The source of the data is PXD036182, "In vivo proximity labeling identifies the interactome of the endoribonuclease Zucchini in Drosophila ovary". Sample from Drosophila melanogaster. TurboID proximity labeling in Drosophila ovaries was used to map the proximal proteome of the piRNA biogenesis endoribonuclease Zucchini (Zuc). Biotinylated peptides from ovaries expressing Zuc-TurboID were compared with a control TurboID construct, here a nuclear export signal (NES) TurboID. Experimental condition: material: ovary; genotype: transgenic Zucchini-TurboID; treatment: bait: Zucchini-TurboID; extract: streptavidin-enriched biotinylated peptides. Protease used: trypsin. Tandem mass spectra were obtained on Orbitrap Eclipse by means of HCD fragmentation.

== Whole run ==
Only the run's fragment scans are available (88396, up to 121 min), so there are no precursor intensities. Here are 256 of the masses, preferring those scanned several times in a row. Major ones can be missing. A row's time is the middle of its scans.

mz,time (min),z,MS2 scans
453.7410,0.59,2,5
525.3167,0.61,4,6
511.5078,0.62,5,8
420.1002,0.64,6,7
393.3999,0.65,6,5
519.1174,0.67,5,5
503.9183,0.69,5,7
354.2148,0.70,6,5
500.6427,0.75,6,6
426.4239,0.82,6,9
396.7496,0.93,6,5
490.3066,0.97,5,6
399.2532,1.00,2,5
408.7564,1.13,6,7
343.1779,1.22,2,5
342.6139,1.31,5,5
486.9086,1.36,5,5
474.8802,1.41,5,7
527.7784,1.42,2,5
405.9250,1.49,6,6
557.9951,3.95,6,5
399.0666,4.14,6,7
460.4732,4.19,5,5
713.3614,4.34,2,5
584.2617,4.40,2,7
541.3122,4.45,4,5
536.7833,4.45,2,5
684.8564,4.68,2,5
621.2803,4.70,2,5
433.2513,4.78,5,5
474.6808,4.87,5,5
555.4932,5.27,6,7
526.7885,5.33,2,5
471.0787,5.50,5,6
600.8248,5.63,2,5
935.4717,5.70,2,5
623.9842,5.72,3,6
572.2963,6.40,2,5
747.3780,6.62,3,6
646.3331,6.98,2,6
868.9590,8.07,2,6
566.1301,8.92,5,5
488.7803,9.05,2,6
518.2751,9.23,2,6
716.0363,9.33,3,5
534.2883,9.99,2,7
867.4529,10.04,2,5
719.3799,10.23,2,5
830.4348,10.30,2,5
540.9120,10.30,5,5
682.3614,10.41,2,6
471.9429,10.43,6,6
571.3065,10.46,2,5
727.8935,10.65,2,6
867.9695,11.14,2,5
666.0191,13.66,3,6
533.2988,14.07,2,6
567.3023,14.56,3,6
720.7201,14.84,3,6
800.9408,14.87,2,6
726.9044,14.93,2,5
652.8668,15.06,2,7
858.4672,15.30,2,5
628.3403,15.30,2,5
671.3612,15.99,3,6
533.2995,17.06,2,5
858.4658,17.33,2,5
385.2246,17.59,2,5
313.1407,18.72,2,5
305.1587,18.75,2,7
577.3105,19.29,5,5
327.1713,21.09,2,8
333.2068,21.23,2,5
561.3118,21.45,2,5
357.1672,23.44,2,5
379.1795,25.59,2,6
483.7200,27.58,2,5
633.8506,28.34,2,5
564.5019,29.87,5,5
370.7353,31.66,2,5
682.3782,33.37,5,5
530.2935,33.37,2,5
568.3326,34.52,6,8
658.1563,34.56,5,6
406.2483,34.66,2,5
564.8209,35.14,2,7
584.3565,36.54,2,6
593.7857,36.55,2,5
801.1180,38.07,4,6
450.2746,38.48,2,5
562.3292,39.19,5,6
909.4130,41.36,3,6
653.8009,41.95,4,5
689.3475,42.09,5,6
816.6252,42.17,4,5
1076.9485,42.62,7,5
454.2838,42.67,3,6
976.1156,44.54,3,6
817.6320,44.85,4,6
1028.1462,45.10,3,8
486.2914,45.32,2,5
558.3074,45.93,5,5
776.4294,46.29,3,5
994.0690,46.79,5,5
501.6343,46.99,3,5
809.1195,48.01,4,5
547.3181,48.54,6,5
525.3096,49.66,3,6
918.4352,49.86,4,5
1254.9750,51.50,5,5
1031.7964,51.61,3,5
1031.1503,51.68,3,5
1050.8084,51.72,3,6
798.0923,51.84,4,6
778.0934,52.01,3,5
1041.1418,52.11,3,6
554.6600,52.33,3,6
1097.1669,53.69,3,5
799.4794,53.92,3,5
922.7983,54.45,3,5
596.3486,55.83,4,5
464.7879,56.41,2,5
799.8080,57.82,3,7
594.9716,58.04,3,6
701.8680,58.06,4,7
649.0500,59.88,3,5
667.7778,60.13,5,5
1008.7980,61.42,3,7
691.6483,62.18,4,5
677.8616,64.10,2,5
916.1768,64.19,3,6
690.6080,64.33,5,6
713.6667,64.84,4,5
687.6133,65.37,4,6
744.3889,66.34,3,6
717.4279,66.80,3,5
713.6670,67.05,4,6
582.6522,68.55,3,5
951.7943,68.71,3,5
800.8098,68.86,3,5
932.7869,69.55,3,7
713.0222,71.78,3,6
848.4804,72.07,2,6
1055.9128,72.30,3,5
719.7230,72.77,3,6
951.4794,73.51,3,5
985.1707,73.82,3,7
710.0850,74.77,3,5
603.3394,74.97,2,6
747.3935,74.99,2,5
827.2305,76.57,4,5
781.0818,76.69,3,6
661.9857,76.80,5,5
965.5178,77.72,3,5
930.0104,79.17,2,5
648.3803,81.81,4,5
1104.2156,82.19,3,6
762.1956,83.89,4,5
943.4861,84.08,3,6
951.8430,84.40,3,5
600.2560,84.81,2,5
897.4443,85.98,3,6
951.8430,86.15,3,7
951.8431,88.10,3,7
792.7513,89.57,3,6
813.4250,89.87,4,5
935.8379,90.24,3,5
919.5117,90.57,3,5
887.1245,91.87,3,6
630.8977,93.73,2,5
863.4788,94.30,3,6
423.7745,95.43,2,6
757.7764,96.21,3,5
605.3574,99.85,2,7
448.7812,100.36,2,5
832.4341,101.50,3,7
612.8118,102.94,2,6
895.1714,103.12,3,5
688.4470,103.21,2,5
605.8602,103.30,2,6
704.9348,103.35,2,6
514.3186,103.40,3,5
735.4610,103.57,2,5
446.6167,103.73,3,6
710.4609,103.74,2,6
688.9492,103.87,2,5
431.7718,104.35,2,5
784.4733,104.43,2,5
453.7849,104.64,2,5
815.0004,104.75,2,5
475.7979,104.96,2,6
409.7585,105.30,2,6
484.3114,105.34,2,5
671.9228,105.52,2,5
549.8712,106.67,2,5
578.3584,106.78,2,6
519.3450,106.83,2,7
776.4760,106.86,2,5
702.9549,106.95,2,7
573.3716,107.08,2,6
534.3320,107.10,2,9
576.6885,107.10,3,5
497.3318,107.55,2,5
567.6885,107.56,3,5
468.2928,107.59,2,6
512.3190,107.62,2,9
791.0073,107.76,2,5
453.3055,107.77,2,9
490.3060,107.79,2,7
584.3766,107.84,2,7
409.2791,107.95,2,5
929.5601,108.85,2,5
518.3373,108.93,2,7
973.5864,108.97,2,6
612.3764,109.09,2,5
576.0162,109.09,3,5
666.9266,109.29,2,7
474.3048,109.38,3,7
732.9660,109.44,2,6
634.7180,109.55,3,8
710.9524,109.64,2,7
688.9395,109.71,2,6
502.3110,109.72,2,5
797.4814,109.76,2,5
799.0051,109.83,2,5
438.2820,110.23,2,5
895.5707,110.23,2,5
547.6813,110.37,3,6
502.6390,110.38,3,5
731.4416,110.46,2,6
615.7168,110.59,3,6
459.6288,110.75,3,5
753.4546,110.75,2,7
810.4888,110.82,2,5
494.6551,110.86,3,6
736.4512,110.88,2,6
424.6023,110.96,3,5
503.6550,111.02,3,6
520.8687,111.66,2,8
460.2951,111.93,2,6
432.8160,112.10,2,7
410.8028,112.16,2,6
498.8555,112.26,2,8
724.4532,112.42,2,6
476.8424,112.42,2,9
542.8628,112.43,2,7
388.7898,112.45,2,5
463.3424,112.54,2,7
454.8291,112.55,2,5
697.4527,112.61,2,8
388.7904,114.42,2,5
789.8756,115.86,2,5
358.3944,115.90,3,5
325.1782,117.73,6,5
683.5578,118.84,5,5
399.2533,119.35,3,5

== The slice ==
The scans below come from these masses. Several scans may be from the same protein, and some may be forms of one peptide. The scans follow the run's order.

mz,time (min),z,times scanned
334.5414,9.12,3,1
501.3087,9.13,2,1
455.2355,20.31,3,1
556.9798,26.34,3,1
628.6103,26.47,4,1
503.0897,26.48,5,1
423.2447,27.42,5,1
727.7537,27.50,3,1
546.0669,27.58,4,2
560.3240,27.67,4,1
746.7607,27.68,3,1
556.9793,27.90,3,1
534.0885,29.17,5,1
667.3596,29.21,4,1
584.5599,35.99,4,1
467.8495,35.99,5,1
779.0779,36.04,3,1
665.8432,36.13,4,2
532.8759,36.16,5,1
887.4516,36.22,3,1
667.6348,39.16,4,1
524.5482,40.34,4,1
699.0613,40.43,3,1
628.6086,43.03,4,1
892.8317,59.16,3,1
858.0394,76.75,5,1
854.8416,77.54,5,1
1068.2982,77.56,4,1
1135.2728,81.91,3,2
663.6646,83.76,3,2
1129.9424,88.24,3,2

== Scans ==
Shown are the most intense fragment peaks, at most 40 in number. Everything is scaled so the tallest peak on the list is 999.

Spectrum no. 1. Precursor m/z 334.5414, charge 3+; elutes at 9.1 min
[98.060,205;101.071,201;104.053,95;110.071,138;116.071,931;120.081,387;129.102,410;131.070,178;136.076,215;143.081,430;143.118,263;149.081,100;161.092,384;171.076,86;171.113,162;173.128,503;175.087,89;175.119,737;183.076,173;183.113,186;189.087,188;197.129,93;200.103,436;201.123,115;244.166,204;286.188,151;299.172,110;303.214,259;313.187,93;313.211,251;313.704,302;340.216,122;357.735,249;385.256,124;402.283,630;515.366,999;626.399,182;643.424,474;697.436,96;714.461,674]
Sequence: STVAQIVKR [99%]
Assigned peaks: y4+ at 515.366; y1+ at 175.119; y6+ at 714.461; y3+ at 402.283; internal TV-CO at 173.128; y5+ at 643.424; internal AQ at 200.103; a2+ at 161.092; y5-NH3++ at 313.704; internal VA-CO at 143.118; y2+ at 303.214; y6++ at 357.735; imm(Q) at 101.071; b2+ at 189.087; internal TV-H2O at 183.113; y5-NH3+ at 626.399; internal VA at 171.113; y2-NH3+ at 286.188; y3-NH3+ at 385.256; internal TV at 201.123; internal VAQ at 299.172; y6-NH3+ at 697.436; internal AQI at 313.187; b2-H2O+ at 171.076

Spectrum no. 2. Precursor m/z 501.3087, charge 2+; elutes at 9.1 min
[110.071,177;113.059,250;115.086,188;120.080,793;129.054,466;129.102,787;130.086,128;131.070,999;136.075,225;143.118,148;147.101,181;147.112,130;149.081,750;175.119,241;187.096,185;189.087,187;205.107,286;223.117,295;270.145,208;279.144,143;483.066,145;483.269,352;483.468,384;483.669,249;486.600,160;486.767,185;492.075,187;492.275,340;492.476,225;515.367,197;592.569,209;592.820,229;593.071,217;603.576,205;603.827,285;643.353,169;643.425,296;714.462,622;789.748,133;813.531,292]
The same neutral mass as scan 1, in a different charge state and at about the same time. Recurring here: scan 1's b2+, y1+, y4+, y5+ and y6+.
Sequence: STVAQIVKR [99%]
Assigned peaks: y6+ at 714.462; y5+ at 643.425; y7+ at 813.531; y1+ at 175.119; b3-H2O+ at 270.145; y4+ at 515.367; b2+ at 189.087

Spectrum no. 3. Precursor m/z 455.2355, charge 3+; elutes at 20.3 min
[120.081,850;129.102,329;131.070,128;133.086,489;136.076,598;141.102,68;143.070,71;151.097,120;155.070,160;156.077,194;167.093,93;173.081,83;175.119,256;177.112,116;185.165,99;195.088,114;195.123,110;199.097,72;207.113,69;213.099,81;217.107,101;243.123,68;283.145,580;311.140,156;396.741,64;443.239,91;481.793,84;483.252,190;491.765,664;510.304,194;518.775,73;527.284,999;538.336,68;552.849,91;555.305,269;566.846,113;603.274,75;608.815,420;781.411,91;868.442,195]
Sequence: FYAPSSRPPWR [99%]
Assigned peaks: y9++ at 527.284; imm(F) at 120.081; y8++ at 491.765; imm(Y) at 136.076; a2+ at 283.145; y10++ at 608.815; y4+ at 555.305; y1+ at 175.119; y7-NH3+ at 868.442; y8-NH3++ at 483.252; b2+ at 311.140; y6-NH3+ at 781.411; y7++ at 443.239; y9-NH3++ at 518.775

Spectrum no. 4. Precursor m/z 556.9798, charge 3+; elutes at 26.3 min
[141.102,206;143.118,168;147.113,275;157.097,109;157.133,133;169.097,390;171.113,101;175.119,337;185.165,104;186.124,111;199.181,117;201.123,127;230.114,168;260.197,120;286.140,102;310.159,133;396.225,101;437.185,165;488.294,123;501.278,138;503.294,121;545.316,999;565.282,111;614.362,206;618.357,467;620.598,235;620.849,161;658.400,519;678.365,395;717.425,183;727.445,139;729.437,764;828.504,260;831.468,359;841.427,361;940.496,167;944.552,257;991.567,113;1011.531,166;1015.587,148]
Sequence: KLYC[Carbamidomethyl]IYVAIGQK[Carbamidomethyl]R [75%]
Assigned peaks: y4+ at 545.316; y6+ at 729.437; y5+ at 658.400; b5+ at 678.365; b6+ at 841.427; y1+ at 175.119; y7+ at 828.504; internal VA-CO at 143.118; b7+ at 940.496; b8+ at 1011.531; internal LYC[Carbamidomethyl] at 437.185; y3+ at 488.294; y8+ at 991.567; b4+ at 565.282; internal VA at 171.113

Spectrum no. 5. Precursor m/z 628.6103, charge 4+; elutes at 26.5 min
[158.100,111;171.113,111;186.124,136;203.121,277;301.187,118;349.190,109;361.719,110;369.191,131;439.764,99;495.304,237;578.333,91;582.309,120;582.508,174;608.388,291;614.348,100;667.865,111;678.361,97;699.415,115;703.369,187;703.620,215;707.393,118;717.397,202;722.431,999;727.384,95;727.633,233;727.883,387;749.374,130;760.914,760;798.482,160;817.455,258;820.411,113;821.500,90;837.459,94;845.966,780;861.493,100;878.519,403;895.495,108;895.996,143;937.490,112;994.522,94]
Sequence: GIRPAINVGLSVSRVGSAAQTKAMK [90%]
Assigned peaks: b7+ at 722.431; y17++ at 845.966; y15++ at 760.914; b9+ at 878.519; b6+ at 608.388; y16++ at 817.455; b5+ at 495.304; y14++ at 717.397; y18++ 13C at 895.996; internal TKA at 301.187; b2+ at 171.113; y13++ at 667.865; b7++ at 361.719; y3+ at 349.190; y18++ at 895.495; b9-NH3+ at 861.493; b9++ at 439.764; y17-NH3++ at 837.459; y5+ at 578.333; b8+ at 821.500

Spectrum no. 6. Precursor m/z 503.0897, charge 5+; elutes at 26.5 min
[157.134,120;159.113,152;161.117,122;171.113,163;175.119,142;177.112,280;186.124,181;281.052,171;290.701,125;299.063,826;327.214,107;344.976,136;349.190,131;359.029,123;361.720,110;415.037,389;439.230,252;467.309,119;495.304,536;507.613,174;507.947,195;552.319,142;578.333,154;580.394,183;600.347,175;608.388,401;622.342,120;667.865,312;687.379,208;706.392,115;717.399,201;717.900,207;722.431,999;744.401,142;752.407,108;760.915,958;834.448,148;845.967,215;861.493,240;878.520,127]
Same neutral mass as scan 5, in a different charge state and at about the same time. The peaks in common include that scan's b7++, b9+, y3+, y5+, y13++, y14++, y15++ and y17++.
Sequence: GIRPAINVGLSVSRVGSAAQTKAMK [99%]
Assigned peaks: b7+ at 722.431; y15++ at 760.915; b5+ at 495.304; b6+ at 608.388; y13++ at 667.865; b9-NH3+ at 861.493; y17++ at 845.967; y14++ 13C at 717.900; y14++ at 717.399; y15+++ 13C at 507.947; a6+ at 580.394; y15+++ at 507.613; b2+ at 171.113; y5+ at 578.333; y3+ at 349.190; b9+ at 878.520; a5+ at 467.309; y6+ at 706.392; b7++ at 361.720; y15-NH3++ at 752.407; b3+ at 327.214

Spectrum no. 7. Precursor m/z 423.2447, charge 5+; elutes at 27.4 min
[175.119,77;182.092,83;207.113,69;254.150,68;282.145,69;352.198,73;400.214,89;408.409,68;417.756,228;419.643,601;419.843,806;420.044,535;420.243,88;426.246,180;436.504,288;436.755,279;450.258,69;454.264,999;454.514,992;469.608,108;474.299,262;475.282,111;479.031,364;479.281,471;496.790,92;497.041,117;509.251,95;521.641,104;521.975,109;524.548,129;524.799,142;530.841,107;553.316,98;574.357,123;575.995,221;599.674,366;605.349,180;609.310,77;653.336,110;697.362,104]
Sequence: QAVAYRQMSLLLRRPPGR [60%]
Assigned peaks: precursor-NH3^5 at 419.843; precursor-H2O^5 at 419.643; precursor-NH3^5 13C at 420.044; y8-NH3++ at 474.299; y7-NH3++ at 417.756; y4+ at 426.246; y15+++ at 605.349; y10-NH3++ at 574.357; y12+++ at 475.282; y9-NH3++ at 530.841; b9-H2O++ at 509.251; b7-H2O++ at 400.214; precursor-NH3^5 13C2 at 420.243; b2-H2O+ at 182.092; y1+ at 175.119; b4-H2O+ at 352.198; b3-NH3+ at 282.145

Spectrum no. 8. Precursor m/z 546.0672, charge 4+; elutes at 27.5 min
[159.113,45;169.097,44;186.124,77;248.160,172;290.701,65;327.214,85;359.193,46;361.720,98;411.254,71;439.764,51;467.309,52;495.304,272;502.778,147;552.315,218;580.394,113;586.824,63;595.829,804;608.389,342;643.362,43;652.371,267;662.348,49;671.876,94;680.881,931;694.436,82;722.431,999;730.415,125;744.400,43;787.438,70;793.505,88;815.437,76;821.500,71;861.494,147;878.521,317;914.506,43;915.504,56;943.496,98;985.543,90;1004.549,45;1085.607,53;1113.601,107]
Relative to scan 5, this peptide measures about 330.17 Da lighter. Recurring here: that scan's b5+, b6+, b7+, b7++, b8+, b9+ and b9++. Moved by the same mass, divided by the ion's charge: scan 5's y5+ to 248.160 (y2+ here), y13++ to 502.778 (y10++ here), y14++ to 552.315 (y11++ here), y15++ to 595.829 (y12++ here), y16++ to 652.371 (y13++ here).
Sequence: GIRPAINVGLSVSRVGSAAQTK [99%]
Assigned peaks: b7+ at 722.431; y14++ at 680.881; y12++ at 595.829; b6+ at 608.389; b9+ at 878.521; b5+ at 495.304; y13++ at 652.371; y11++ at 552.315; y2+ at 248.160; y10++ at 502.778; b9-NH3+ at 861.494; y15++ at 730.415; a6+ at 580.394; b7++ at 361.720; y14-H2O++ at 671.876; a8+ at 793.505; b3+ at 327.214; a7+ at 694.436; b8++ at 411.254; b8+ at 821.500; y16++ at 787.438; y12-H2O++ at 586.824; y11-H2O+ at 1085.607; a5+ at 467.309; b9++ at 439.764; y7+ at 662.348; y3-NH3+ at 359.193; y10+ at 1004.549; internal PA at 169.097; y13-H2O++ at 643.362

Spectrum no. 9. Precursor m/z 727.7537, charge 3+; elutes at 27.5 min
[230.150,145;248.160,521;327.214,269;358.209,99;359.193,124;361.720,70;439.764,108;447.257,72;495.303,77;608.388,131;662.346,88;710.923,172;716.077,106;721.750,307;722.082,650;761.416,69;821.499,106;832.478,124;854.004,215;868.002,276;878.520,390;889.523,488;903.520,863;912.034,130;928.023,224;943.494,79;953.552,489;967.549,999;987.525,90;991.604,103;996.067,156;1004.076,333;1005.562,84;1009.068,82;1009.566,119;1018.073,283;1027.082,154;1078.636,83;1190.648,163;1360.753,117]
Same neutral mass as scan 8, at another charge and at about the same time. The peaks in common include scan 8's b5+, b6+, b7++, b8+, b9+, b9++, y2+ and y7+.
Sequence: GIRPAINVGLSVSRVGSAAQTK [99%]
Assigned peaks: b20++ at 967.549; b19++ at 903.520; precursor-NH3+++ at 722.082; y2+ at 248.160; b9+ at 878.520; precursor-H2O+++ at 721.750; b21++ at 1018.073; b18++ at 868.002; b3+ at 327.214; y19++ at 928.023; b14++ at 710.923; y12+ at 1190.648; y2-H2O+ at 230.150; b6+ at 608.388; y3-NH3+ at 359.193; b17++ at 832.478; b21-NH3++ at 1009.566; y14+ at 1360.753; b9++ at 439.764; b8+ at 821.499; b10+ at 991.604; y3-H2O+ at 358.209; y10-NH3+ at 987.525; y7+ at 662.346; b11+ at 1078.636; b21-H2O++ at 1009.068; b5+ at 495.303; y4+ at 447.257; b7++ at 361.720; y8+ at 761.416

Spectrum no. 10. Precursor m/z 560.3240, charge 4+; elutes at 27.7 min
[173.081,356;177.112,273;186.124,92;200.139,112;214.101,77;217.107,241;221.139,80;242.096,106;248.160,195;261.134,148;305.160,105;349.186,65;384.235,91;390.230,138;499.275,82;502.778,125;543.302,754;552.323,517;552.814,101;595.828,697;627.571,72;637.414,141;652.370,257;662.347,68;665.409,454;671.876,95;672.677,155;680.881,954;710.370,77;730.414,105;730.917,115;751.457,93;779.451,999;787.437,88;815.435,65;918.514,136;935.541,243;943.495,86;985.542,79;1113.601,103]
Sequence: [Carbamidomethyl]-GIRPAINVGLSVSRVGSAAQTK [35%]
Assigned peaks: b7+ at 779.451; y14++ at 680.881; y11-H2O++ at 543.302; y12++ at 595.828; b5+ at 552.323; b6+ at 665.409; y13++ at 652.370; b9+ at 935.541; y2+ at 248.160; a6+ at 637.414; b7++ at 390.230; b9-NH3+ at 918.514; y10++ at 502.778; b14-NH3++ at 730.917; a2+ at 200.139; y15++ at 730.414; y14-H2O++ at 671.876; a7+ at 751.457; b3+ at 384.235; y16++ at 787.437; y7+ at 662.347

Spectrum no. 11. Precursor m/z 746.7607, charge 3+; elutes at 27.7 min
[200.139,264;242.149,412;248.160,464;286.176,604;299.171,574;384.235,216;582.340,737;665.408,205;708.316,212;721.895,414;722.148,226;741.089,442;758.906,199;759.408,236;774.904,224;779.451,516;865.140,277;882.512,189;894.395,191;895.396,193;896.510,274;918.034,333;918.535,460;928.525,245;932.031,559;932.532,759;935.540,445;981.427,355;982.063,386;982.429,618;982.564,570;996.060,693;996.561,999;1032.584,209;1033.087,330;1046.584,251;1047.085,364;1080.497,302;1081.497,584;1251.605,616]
Sequence: [Carbamidomethyl]-GIRPAINVGLSVSRVGSAAQTK [30%]
Assigned peaks: b20++ 13C at 996.561; b19++ 13C at 932.532; b20++ at 996.060; internal AIN at 299.171; b19++ at 932.031; b7+ at 779.451; y2+ at 248.160; b9+ at 935.540; precursor-NH3+++ at 741.089; y15-NH3++ at 721.895; b21++ 13C at 1047.085; b18++ at 896.510; a2+ at 200.139; b21++ at 1046.584; b3+ at 384.235; b6+ at 665.408

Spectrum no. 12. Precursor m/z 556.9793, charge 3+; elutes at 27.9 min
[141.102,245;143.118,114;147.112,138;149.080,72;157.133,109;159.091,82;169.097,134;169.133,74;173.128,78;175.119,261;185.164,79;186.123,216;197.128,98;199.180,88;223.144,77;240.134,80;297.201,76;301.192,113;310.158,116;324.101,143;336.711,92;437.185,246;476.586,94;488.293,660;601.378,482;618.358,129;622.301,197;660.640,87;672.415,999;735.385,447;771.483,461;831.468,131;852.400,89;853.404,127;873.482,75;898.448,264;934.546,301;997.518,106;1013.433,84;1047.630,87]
Sequence: [Carbamidomethyl]-KLYC[Carbamidomethyl]IYVAIGQKR [50%]; alternatively K[Carbamidomethyl]LYC[Carbamidomethyl]IYVAIGQKR [40%]
The peaks do not settle the modification site.
Assigned peaks, taking the likeliest candidate: y6+ at 672.415; y4+ at 488.293; y5+ at 601.378; y7+ at 771.483; b5+ at 735.385; y8+ at 934.546; b6+ at 898.448; y1+ at 175.119; internal LYC[Carbamidomethyl] at 437.185; b2-H2O++ at 141.102; b1+ at 186.123; b4+ at 622.301; internal YC[Carbamidomethyl] at 324.101; y5++ at 301.192; b7+ at 997.518; y6++ at 336.711; y9+ at 1047.630

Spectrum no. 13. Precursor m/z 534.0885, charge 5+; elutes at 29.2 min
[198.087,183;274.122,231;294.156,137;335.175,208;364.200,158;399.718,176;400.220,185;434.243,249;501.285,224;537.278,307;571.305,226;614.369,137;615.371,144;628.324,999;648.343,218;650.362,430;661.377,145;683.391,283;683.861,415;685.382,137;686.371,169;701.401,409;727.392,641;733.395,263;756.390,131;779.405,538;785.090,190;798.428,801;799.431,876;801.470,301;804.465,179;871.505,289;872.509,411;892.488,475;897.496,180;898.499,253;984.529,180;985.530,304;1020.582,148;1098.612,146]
Sequence: VGSAAQTKAMKQVAGSMKLELAQYR [90%]
Assigned peaks: y6+ at 779.405; y7+ at 892.488; y5+ at 650.362; y12++ at 683.861; y4+ at 537.278; y13++ at 733.395; b13+++ at 434.243; y11++ at 648.343; b14++ at 686.371; y8+ at 1020.582
Further peaks fit a co-eluting peptide: KVLC[Carbamidomethyl]LSVAVGHVGMK (3+, m/z 533.30): y3+ at 335.175; b4+ at 501.285; y5+ at 571.305; b5+ at 614.369; y6+ at 628.324; b6+ at 701.401; y7+ at 727.392; y8+ at 798.428; b8+ at 871.505; y9+ at 897.496; y10+ at 984.529

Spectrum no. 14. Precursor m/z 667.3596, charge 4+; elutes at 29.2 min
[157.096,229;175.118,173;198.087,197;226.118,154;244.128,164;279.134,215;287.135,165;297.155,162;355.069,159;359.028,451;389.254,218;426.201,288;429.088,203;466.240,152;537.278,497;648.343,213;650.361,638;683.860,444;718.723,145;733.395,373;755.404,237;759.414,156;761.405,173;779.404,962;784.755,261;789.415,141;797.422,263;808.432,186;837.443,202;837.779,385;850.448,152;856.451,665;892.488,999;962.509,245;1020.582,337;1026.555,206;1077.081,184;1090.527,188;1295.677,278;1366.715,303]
Same neutral mass as scan 13, in a different charge state and at about the same time. The peaks in common include scan 13's y4+, y5+, y6+, y7+, y8+, y11++, y12++ and y13++.
Sequence: VGSAAQTKAMKQVAGSMKLELAQYR [99%]
Assigned peaks: y7+ at 892.488; y6+ at 779.404; y24+++ at 856.451; y5+ at 650.361; y4+ at 537.278; y12++ at 683.860; y23+++ 13C at 837.779; y13++ at 733.395; y8+ at 1020.582; y12+ at 1366.715; y11+ at 1295.677; y14++ at 797.422; y21+++ at 784.755; y17++ at 962.509; b2+ at 157.096; y11++ at 648.343; y18++ at 1026.555; y23+++ at 837.443; y22+++ at 808.432; y19++ at 1077.081; y1+ at 175.118; internal GSAA at 287.135; b3+ at 244.128; b4-H2O+ at 297.155; b3-H2O+ at 226.118; y3+ at 466.240

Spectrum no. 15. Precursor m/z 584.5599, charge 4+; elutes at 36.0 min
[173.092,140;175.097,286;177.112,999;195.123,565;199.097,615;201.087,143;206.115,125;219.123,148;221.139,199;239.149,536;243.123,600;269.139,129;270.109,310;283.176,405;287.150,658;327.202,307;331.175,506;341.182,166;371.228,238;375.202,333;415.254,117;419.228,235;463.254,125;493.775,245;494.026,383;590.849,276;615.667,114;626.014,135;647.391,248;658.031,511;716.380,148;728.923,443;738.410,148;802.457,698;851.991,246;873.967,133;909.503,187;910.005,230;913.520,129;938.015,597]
Sequence: EAYPGDVFYLHSRLLERAAK [90%]
Assigned peaks: y13++ at 802.457; y16++ at 938.015; y17+++ at 658.031; y12++ at 728.923; y17++++ 13C at 494.026; internal PGD at 270.109; y10++ at 590.849; y11++ at 647.391; y14++ at 851.991; y17++++ at 493.775; y15++ 13C at 910.005; y15++ at 909.503; b2+ at 201.087; a2+ at 173.092

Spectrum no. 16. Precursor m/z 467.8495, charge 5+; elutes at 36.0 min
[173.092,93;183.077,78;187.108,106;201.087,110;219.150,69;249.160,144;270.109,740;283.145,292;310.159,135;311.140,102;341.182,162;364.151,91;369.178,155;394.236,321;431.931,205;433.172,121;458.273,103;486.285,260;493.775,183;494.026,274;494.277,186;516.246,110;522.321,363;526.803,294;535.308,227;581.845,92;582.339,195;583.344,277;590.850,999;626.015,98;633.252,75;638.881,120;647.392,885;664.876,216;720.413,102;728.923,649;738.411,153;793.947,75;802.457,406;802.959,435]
Same neutral mass as scan 15, at another charge and at about the same time. Recurring here: that scan's b2+, y10++, y11++, y12++ and y13++.
Sequence: EAYPGDVFYLHSRLLERAAK [90%]
Assigned peaks: y10++ at 590.850; y11++ at 647.392; internal PGD at 270.109; y12++ at 728.923; y13++ 13C at 802.959; y13++ at 802.457; y9++ at 522.321; y10+++ at 394.236; internal FY-CO at 283.145; y12+++ at 486.285; y13+++ at 535.308; y11+++ at 431.931; y10-NH3++ at 582.339; internal PGDV at 369.178; internal YPGD at 433.172; y11-NH3++ at 638.881; b2+ at 201.087; internal PGDVF at 516.246; internal FY at 311.140; y12-NH3++ at 720.413; a2+ at 173.092; y10-H2O++ at 581.845; b3+ at 364.151; b2-H2O+ at 183.077; y13-NH3++ at 793.947; b6+ at 633.252

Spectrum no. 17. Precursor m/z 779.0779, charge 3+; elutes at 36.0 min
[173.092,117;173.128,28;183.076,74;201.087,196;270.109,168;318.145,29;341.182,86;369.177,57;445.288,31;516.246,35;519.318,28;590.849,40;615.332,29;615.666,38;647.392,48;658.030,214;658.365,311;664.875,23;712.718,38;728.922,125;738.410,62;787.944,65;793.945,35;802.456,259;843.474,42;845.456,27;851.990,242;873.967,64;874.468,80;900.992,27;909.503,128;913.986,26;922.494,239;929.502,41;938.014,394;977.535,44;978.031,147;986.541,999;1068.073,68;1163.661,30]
Same neutral mass as scan 16, in a different charge state and at about the same time. Shared peaks include scan 16's b2+, y10++, y11++, y12++ and y13++.
Sequence: EAYPGDVFYLHSRLLERAAK [99%]
Assigned peaks: y17++ at 986.541; y16++ at 938.014; y17+++ 13C at 658.365; y13++ at 802.456; y14++ at 851.990; y17+++ at 658.030; b2+ at 201.087; internal PGD at 270.109; y17-NH3++ at 978.031; y15++ at 909.503; y12++ at 728.922; a2+ at 173.092; b2-H2O+ at 183.076; y18++ at 1068.073; internal PGDV at 369.177; y11++ at 647.392; y17-H2O++ at 977.535; y14-NH3++ at 843.474; y16-NH3++ at 929.502; y10++ at 590.849; y13-NH3++ at 793.945; internal PGDVF at 516.246; y4+ at 445.288; y10-NH3+ at 1163.661; internal YPG at 318.145; y15-NH3++ at 900.992

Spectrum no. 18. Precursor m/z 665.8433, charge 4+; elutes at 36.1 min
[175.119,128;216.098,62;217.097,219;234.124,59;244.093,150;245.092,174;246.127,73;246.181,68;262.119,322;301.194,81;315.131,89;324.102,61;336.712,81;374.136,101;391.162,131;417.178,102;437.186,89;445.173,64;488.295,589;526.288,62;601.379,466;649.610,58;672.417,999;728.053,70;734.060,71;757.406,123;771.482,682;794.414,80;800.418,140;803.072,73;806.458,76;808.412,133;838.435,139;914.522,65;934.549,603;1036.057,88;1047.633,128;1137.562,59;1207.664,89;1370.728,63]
Sequence: FNEAQDESKKLYC[Carbamidomethyl]IYVAIGQKR [99%]
Assigned peaks: y6+ at 672.417; y7+ at 771.482; y8+ at 934.549; y4+ at 488.295; y5+ at 601.379; b2+ at 262.119; b2-NH3+ at 245.092; internal NE at 244.093; y20+++ at 800.418; y21+++ at 838.435; b3+ at 391.162; y1+ at 175.119; y9+ at 1047.633; y19+++ at 757.406; b3-NH3+ at 374.136; y10+ at 1207.664; internal NEA at 315.131; internal LYC[Carbamidomethyl] at 437.186; y17++ at 1036.057; y6++ at 336.712; y5++ at 301.194; y13++ at 806.458; b4-NH3+ at 445.173; y11+ at 1370.728; internal NE-CO at 216.098; internal YC[Carbamidomethyl] at 324.102; a2+ at 234.124

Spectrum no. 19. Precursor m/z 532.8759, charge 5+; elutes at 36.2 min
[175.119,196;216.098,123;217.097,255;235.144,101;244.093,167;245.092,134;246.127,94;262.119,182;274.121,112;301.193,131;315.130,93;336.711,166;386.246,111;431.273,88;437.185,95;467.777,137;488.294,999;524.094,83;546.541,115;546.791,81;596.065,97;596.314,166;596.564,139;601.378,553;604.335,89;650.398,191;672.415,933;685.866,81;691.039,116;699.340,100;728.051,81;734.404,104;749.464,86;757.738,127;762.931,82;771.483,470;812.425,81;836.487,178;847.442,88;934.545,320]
The same neutral mass as scan 18, in a different charge state and at about the same time. Shared peaks include scan 18's y1+, y4+, y5+, y5++, y6+, y6++, y7+ and y8+.
Sequence: FNEAQDESKKLYC[Carbamidomethyl]IYVAIGQKR [99%]
Assigned peaks: y4+ at 488.294; y6+ at 672.415; y5+ at 601.378; y7+ at 771.483; y8+ at 934.545; y1+ at 175.119; b2+ at 262.119; internal NE at 244.093; y6++ at 336.711; y8++ at 467.777; b2-NH3+ at 245.092; y5++ at 301.193; internal NE-CO at 216.098; y17+++ at 691.039; internal C[Carbamidomethyl]I at 274.121; y7++ at 386.246; internal LYC[Carbamidomethyl] at 437.185; internal C[Carbamidomethyl]I-CO at 246.127; internal NEA at 315.130; y10++ at 604.335; y3+ at 431.273; y11++ at 685.866

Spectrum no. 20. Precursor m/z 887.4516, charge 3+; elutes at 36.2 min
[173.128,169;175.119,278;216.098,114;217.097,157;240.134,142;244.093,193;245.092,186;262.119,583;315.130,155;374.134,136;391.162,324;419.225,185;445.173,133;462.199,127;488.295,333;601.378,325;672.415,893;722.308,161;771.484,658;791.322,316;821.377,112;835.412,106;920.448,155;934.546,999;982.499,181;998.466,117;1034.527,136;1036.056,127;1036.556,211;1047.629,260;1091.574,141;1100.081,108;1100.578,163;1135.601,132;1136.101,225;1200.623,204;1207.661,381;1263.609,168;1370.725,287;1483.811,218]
Same neutral mass as scan 19, at another charge and at about the same time. Recurring here: that scan's b2+, y1+, y4+, y5+, y6+, y7+ and y8+.
Sequence: FNEAQDESKKLYC[Carbamidomethyl]IYVAIGQKR [99%]
Assigned peaks: y8+ at 934.546; y6+ at 672.415; y7+ at 771.484; b2+ at 262.119; y10+ at 1207.661; y4+ at 488.295; y5+ at 601.378; b3+ at 391.162; y11+ at 1370.725; y1+ at 175.119; y9+ at 1047.629; y19++ 13C at 1136.101; y12+ at 1483.811; y17++ 13C at 1036.556; internal NE at 244.093; b2-NH3+ at 245.092; y18++ 13C at 1100.578; internal NEA at 315.130; y18-NH3++ at 1091.574; b3-NH3+ at 374.134; b4-NH3+ at 445.173; y19++ at 1135.601; b4+ at 462.199; y17++ at 1036.056; internal NE-CO at 216.098; y18++ at 1100.081

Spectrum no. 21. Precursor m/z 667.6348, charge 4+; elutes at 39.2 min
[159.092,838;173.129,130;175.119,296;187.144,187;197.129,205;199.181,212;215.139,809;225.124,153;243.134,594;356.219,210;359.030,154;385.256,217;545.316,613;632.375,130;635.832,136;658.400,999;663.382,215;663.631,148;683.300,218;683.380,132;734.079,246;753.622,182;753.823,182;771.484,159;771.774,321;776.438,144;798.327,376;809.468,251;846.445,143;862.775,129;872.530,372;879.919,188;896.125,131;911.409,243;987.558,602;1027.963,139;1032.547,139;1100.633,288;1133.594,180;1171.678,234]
Sequence: ELIIGDRQTGKTALAIDTIINQKR [90%]
Assigned peaks: y5+ at 658.400; a2+ at 215.139; y4+ at 545.316; y8+ at 987.558; b2+ at 243.134; y7+ at 872.530; y1+ at 175.119; y9+ at 1100.633; y10+ at 1171.678; precursor-NH3++++ at 663.382; b3+ at 356.219; y6+ at 771.484; b2-H2O+ at 225.124; precursor-NH3++++ 13C at 663.631; b13-H2O++ at 683.380

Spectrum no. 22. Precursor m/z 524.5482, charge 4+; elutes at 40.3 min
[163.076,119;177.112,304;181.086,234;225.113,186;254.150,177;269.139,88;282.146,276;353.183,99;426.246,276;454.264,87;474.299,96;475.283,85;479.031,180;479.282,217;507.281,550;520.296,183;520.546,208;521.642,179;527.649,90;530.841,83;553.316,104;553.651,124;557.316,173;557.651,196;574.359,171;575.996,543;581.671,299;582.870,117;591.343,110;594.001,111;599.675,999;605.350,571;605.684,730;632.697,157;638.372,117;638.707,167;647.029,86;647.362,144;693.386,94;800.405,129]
Sequence: [Gln->pyro-Glu]-QAVAYRQMSLLLRRPPGR [90%]
Assigned peaks: y15+++ 13C at 605.684; y15+++ at 605.350; y14+++ at 581.671; b3+ at 282.146; y4+ at 426.246; y16++++ 13C at 479.282; precursor-NH3++++ 13C at 520.546; b14+++ 13C at 557.651; precursor-NH3++++ at 520.296; y16++++ at 479.031; a3+ at 254.150; b14+++ at 557.316; y10-NH3++ at 574.359; y16+++ 13C at 638.707; b7+ at 800.405; y16+++ at 638.372; y10++ at 582.870; b4+ at 353.183; y8-NH3++ at 474.299; y15++++ at 454.264; y12+++ at 475.283; y9-NH3++ at 530.841

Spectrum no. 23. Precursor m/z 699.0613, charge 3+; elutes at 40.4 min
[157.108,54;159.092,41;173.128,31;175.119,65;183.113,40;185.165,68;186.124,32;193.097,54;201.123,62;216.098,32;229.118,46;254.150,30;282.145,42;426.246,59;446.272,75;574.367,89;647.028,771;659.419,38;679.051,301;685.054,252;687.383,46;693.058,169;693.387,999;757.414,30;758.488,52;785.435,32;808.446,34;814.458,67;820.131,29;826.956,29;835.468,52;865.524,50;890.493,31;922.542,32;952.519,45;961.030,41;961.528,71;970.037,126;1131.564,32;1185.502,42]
Sequence: [Gln->pyro-Glu]-QAVAYRQMSLLLRRPPGR [90%]
Assigned peaks: precursor-NH3+++ at 693.387; precursor-H2O+++ at 693.058; b17++ 13C at 961.528; y1+ at 175.119; internal SL at 201.123; y4+ at 426.246; y1-H2O+ at 157.108; b14++ at 835.468; b17-NH3++ at 952.519; b3+ at 282.145; b17++ at 961.030; internal SL-H2O at 183.113; b10+ at 1131.564; internal SL-CO at 173.128; a3+ at 254.150; b13++ at 757.414; b14-NH3++ at 826.956

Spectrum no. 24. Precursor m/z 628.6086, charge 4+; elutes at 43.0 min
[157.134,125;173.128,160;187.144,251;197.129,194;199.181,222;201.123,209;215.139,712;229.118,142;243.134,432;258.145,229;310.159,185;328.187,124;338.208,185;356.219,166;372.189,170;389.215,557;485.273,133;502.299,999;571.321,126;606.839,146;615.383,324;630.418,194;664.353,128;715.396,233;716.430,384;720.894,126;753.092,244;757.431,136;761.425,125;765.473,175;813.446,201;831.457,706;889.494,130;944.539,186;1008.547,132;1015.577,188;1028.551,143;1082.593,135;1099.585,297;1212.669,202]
Relative to scan 21, the neutral mass is about 156.10 Da lighter. The peaks in common include that scan's b2+ and b3+. Moved by the same mass: scan 21's y4+ to 389.215 (y3+ here), y5+ to 502.299 (y4+ here), y6+ to 615.383 (y5+ here), y7+ to 716.430 (y6+ here), y8+ to 831.457 (y7+ here).
Sequence: ELIIGDRQTGKTALAIDTIINQK [90%]
Assigned peaks: y4+ at 502.299; a2+ at 215.139; y7+ at 831.457; y3+ at 389.215; b2+ at 243.134; y6+ at 716.430; y5+ at 615.383; y2-NH3+ at 258.145; internal ID-CO at 201.123; y7-H2O+ at 813.446; y9+ at 1015.577; y8+ at 944.539; b3-H2O+ at 338.208; y3-NH3+ at 372.189; b3+ at 356.219; internal ID at 229.118; y4-NH3+ at 485.273; b9-H2O+ at 1008.547; b17-H2O++ at 889.494

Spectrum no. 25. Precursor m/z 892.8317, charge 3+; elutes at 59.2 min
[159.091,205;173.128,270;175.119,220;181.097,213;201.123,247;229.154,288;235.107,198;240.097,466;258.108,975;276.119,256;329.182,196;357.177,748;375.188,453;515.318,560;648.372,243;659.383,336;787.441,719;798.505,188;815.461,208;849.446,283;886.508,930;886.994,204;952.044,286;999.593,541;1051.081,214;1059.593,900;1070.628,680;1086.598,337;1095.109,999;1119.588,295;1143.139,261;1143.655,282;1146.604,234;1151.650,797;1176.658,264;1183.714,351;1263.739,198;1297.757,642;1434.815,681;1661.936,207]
Sequence: SSTVIASQLQNLHNLAIVQQTLAAR [99%]
Assigned peaks: y20++ at 1095.109; b3-H2O+ at 258.108; y8+ at 886.508; y19++ at 1059.593; y21++ at 1151.650; b4-H2O+ at 357.177; y7+ at 787.441; y13+ at 1434.815; y10+ at 1070.628; y12+ at 1297.757; y9+ at 999.593; b4+ at 375.188; y11+ at 1183.714; y20-NH3++ at 1086.598; y6+ at 659.383; y17++ at 952.044; internal TV-CO at 173.128; y21-NH3++ at 1143.139; b3+ at 276.119; internal TV at 201.123; y1+ at 175.119; y19-NH3++ at 1051.081; y15+ at 1661.936; internal SQL at 329.182

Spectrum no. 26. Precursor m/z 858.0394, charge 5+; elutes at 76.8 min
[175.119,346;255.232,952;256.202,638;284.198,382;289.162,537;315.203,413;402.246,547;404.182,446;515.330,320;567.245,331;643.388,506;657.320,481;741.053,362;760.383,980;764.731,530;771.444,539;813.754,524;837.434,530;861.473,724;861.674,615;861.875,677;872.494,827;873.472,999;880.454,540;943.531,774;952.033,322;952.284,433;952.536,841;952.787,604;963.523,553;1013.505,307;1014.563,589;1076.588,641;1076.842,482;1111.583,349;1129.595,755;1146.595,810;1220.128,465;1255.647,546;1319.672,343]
Sequence: AMKQVAGSM[Oxidation]KLELAQYREVAAFAQFGSDLDAATQQLLNR [50%]; alternatively AM[Oxidation]KQVAGSMKLELAQYREVAAFAQFGSDLDAATQQLLNR [40%]
The peaks do not settle the modification site.
Assigned peaks, taking the likeliest candidate: y7+ at 872.494; b21++ at 1146.595; y8+ at 943.531; y10+ at 1129.595; y9+ at 1014.563; y3+ at 402.246; b23++ at 1255.647; y6+ at 771.444; y2+ at 289.162; b21+++ at 764.731; b23+++ at 837.434; b22+++ at 813.754; y5+ at 643.388; b22++ at 1220.128; b20+++ at 741.053; y10-H2O+ at 1111.583; y1+ at 175.119; b24++ at 1319.672; y4+ at 515.330

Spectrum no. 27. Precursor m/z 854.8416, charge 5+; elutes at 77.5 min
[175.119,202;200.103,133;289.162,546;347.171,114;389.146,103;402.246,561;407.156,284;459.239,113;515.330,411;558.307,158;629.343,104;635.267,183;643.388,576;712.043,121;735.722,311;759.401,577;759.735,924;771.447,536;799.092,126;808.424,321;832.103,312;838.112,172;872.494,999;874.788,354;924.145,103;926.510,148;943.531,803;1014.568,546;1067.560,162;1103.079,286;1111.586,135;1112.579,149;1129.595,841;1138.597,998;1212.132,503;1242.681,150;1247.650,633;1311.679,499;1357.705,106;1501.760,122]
Sequence: AMKQVAGSMKLELAQYREVAAFAQFGSDLDAATQQLLNR [99%]
Assigned peaks: y7+ at 872.494; b21++ at 1138.597; b21+++ 13C at 759.735; y10+ at 1129.595; y8+ at 943.531; b23++ at 1247.650; b21+++ at 759.401; y5+ at 643.388; y3+ at 402.246; y9+ at 1014.568; y2+ at 289.162; y6+ at 771.447; b22++ at 1212.132; b24++ at 1311.679; y4+ at 515.330; b24+++ at 874.788; b22+++ at 808.424; b23+++ at 832.103; b20+++ at 735.722; b20++ at 1103.079; internal FGSD at 407.156; y1+ at 175.119; b19++ at 1067.560; b5+ at 558.307; y11+ at 1242.681; y10-NH3+ at 1112.579; y8-NH3+ at 926.510; y10-H2O+ at 1111.586; internal AQ at 200.103; y14+ at 1501.760; b19+++ at 712.043; internal FAQ at 347.171; b4+ at 459.239; y12+ at 1357.705; b6+ at 629.343

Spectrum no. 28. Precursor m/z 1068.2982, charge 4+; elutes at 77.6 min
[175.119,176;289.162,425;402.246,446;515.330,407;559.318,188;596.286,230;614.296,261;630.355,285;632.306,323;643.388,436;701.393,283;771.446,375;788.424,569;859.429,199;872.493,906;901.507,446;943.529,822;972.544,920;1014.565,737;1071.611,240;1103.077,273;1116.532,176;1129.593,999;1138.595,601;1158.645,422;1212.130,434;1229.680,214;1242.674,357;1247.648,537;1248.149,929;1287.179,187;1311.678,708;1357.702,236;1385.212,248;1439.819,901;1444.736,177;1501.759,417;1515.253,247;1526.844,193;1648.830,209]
The same neutral mass as scan 27, at another charge and at about the same time. The peaks in common include that scan's y6+, y7+, y8+, y9+, y10+, y11+, y12+ and y14+.
Sequence: AMKQVAGSMKLELAQYREVAAFAQFGSDLDAATQQLLNR [99%]
Assigned peaks: y10+ at 1129.593; b23++ 13C at 1248.149; y7+ at 872.493; y8+ at 943.529; y9+ at 1014.565; b24++ at 1311.678; b21++ at 1138.595; b23++ at 1247.648; y3+ at 402.246; y5+ at 643.388; b22++ at 1212.130; y2+ at 289.162; y14+ at 1501.759; y4+ at 515.330; y6+ at 771.446; y11+ at 1242.674; b20++ at 1103.077; b25++ at 1385.212; y12+ at 1357.702; y15+ at 1648.830; y13+ at 1444.736; y1+ at 175.119

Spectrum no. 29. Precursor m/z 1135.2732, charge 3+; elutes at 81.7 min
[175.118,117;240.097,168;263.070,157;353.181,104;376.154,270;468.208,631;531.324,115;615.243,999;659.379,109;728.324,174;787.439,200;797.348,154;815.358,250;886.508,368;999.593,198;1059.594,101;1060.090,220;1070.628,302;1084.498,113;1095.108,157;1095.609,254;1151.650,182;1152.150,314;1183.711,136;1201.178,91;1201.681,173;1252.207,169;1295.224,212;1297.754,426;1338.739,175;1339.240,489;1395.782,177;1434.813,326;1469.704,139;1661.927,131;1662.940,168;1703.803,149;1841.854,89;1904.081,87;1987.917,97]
Compared with scan 25, this peptide measures about 727.32 Da heavier. The peaks in common include that scan's y10+, y11+, y12+, y13+, y15+, y19++, y20++ and y21++.
Sequence: [Gln->pyro-Glu]-QQLDM[Oxidation]LSSTVIASQLQNLHNLAIVQQTLAAR [99%]
Assigned peaks: b5+ at 615.243; b4+ at 468.208; y25++ 13C at 1339.240; y12+ at 1297.754; y8+ at 886.508; y13+ at 1434.813; y21++ 13C at 1152.150; y10+ at 1070.628; internal LDM[Oxidation] at 376.154; y20++ 13C at 1095.609; b7+ at 815.358; y19++ 13C at 1060.090; y24++ at 1295.224; y7+ at 787.439; y9+ at 999.593; y21++ at 1151.650; y25++ at 1338.739; b6+ at 728.324; y22++ 13C at 1201.681; b2+ at 240.097; y15+ 13C at 1662.940; y20++ at 1095.108; internal DM[Oxidation] at 263.070; b7-H2O+ at 797.348; y11+ at 1183.711; y15+ at 1661.927; y1+ at 175.118; y5+ at 531.324; b10-H2O+ at 1084.498; y6+ at 659.379; b3+ at 353.181; y19++ at 1059.594; y22++ at 1201.178

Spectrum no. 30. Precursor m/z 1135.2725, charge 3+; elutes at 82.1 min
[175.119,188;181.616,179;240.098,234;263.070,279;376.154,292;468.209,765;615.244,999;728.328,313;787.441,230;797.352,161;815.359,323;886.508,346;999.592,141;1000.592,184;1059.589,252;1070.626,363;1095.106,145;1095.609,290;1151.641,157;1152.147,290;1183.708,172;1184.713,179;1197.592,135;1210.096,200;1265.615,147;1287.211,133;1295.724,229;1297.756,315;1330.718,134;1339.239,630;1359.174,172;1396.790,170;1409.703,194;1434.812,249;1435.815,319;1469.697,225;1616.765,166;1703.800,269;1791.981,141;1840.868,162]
The same precursor as scan 29 and at about the same time. Recurring here: scan 29's y9+, y10+, y11+, y12+, y13+, y19++, y20++ and y21++.
Sequence: [Gln->pyro-Glu]-QQLDM[Oxidation]LSSTVIASQLQNLHNLAIVQQTLAAR [99%]
Assigned peaks: b5+ at 615.244; b4+ at 468.209; y10+ at 1070.626; y8+ at 886.508; b7+ at 815.359; y13+ 13C at 1435.815; y12+ at 1297.756; b6+ at 728.328; internal LDM[Oxidation] at 376.154; y20++ 13C at 1095.609; y21++ 13C at 1152.147; internal DM[Oxidation] at 263.070; y19++ at 1059.589; y13+ at 1434.812; b2+ at 240.098; y7+ at 787.441; y1+ at 175.119; y11+ 13C at 1184.713; y11+ at 1183.708; b7-H2O+ at 797.352; y21++ at 1151.641; y20++ at 1095.106; y9+ at 999.592

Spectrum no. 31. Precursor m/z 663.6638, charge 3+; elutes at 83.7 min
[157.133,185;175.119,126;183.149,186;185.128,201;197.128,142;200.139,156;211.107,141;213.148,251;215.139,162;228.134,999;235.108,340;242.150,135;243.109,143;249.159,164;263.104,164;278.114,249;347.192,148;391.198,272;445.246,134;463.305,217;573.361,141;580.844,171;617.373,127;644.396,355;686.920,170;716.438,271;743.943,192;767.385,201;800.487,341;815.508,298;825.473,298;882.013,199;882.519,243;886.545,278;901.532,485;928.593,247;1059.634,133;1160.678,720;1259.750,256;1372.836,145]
Sequence: DFNQAFSFMTGVALLAEK [90%]
Assigned peaks: internal GVA at 228.134; y9+ at 901.532; y6+ at 644.396; y8+ at 800.487; a2+ at 235.108; b2+ at 263.104; y3+ at 347.192; y5+ at 573.361

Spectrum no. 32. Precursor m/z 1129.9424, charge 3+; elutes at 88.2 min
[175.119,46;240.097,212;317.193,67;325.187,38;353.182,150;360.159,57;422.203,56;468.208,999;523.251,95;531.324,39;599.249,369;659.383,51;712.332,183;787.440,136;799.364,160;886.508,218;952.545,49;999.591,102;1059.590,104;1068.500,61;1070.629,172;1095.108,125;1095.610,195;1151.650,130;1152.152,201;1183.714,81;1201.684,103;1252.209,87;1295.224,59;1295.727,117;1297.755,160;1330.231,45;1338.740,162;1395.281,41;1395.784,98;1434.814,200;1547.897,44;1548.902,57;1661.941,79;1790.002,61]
Against scan 30, this peptide measures about 15.99 Da lighter. Recurring here: that scan's y9+, y10+, y11+, y12+, y13+, y19++, y20++ and y21++. Shifted by that mass: that scan's b5+ to 599.249, b6+ to 712.332, b7+ to 799.364.
Sequence: [Gln->pyro-Glu]-QQLDMLSSTVIASQLQNLHNLAIVQQTLAAR [99%]
Assigned peaks: b4+ at 468.208; b5+ at 599.249; y8+ at 886.508; b2+ at 240.097; y21++ 13C at 1152.152; y13+ at 1434.814; y20++ 13C at 1095.610; b6+ at 712.332; y10+ at 1070.629; y25++ at 1338.740; b7+ at 799.364; y12+ at 1297.755; b3+ at 353.182; y7+ at 787.440; y21++ at 1151.650; y20++ at 1095.108; y24++ 13C at 1295.727; y19++ at 1059.590; y9+ at 999.591; y26++ 13C at 1395.784; y11+ at 1183.714; y15+ at 1661.941; y3+ at 317.193; y16+ at 1790.002; b10-H2O+ at 1068.500; y24++ at 1295.224; internal LDM at 360.159; y14+ 13C at 1548.902; y6+ at 659.383; y1+ at 175.119; y25-NH3++ at 1330.231; y14+ at 1547.897; y26++ at 1395.281; y5+ at 531.324; a3+ at 325.187

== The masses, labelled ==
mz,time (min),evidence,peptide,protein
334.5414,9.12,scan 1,STVAQIVKR,blw
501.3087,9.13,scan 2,STVAQIVKR,blw
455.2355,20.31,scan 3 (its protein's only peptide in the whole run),FYAPSSRPPWR,CG5382 (rests on one peptide)
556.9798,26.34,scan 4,KLYC[Carbamidomethyl]IYVAIGQK[Carbamidomethyl]R (uncertain),"blw, if the peptide is right"
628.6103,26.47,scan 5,GIRPAINVGLSVSRVGSAAQTKAMK,blw
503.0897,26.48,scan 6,GIRPAINVGLSVSRVGSAAQTKAMK,blw
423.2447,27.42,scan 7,QAVAYRQMSLLLRRPPGR (uncertain),"blw, if the peptide is right"
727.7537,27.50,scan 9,GIRPAINVGLSVSRVGSAAQTK,blw
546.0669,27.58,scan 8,GIRPAINVGLSVSRVGSAAQTK,blw
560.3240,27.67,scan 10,[Carbamidomethyl]-GIRPAINVGLSVSRVGSAAQTK (only a guess),"blw, if the peptide is right"
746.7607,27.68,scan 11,[Carbamidomethyl]-GIRPAINVGLSVSRVGSAAQTK (only a guess),"blw, if the peptide is right"
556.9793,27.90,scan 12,[Carbamidomethyl]-KLYC[Carbamidomethyl]IYVAIGQKR (site uncertain),blw
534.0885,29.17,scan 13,VGSAAQTKAMKQVAGSMKLELAQYR,blw
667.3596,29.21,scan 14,VGSAAQTKAMKQVAGSMKLELAQYR,blw
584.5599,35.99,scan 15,EAYPGDVFYLHSRLLERAAK,blw
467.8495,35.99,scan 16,EAYPGDVFYLHSRLLERAAK,blw
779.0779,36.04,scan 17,EAYPGDVFYLHSRLLERAAK,blw
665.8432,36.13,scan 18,FNEAQDESKKLYC[Carbamidomethyl]IYVAIGQKR,blw
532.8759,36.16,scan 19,FNEAQDESKKLYC[Carbamidomethyl]IYVAIGQKR,blw
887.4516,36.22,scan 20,FNEAQDESKKLYC[Carbamidomethyl]IYVAIGQKR,blw
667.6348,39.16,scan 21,ELIIGDRQTGKTALAIDTIINQKR,blw
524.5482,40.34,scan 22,[Gln->pyro-Glu]-QAVAYRQMSLLLRRPPGR,blw
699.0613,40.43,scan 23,[Gln->pyro-Glu]-QAVAYRQMSLLLRRPPGR,blw
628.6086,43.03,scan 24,ELIIGDRQTGKTALAIDTIINQK,blw
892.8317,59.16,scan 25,SSTVIASQLQNLHNLAIVQQTLAAR,cup
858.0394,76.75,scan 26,AMKQVAGSM[Oxidation]KLELAQYREVAAFAQFGSDLDAATQQLLNR (site uncertain),blw
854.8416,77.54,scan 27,AMKQVAGSMKLELAQYREVAAFAQFGSDLDAATQQLLNR,blw
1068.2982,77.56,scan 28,AMKQVAGSMKLELAQYREVAAFAQFGSDLDAATQQLLNR,blw
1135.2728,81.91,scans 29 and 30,[Gln->pyro-Glu]-QQLDM[Oxidation]LSSTVIASQLQNLHNLAIVQQTLAAR,cup
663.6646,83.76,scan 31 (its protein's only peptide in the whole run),DFNQAFSFMTGVALLAEK,Pcd (rests on one peptide)
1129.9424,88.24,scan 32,[Gln->pyro-Glu]-QQLDMLSSTVIASQLQNLHNLAIVQQTLAAR,cup

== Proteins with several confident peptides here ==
- Scans 1, 2, 5, 6, 8, 9, 12, 13, 14, 15, 16, 17, 18, 19, 20, 21, 22, 23, 24, 26, 27 and 28: 11 peptides of ATP synthase subunit alpha, mitochondrial (blw, P35381). These scans cover residues 207-261, 316-353 and 402-462 of its 552 residues. Scans 4, 7, 10 and 11 may belong here too.
- Scans 25, 29, 30 and 32: 2 peptides of Protein cup (cup, Q9VMA3). These scans cover residues 906-936 of its 1117 residues.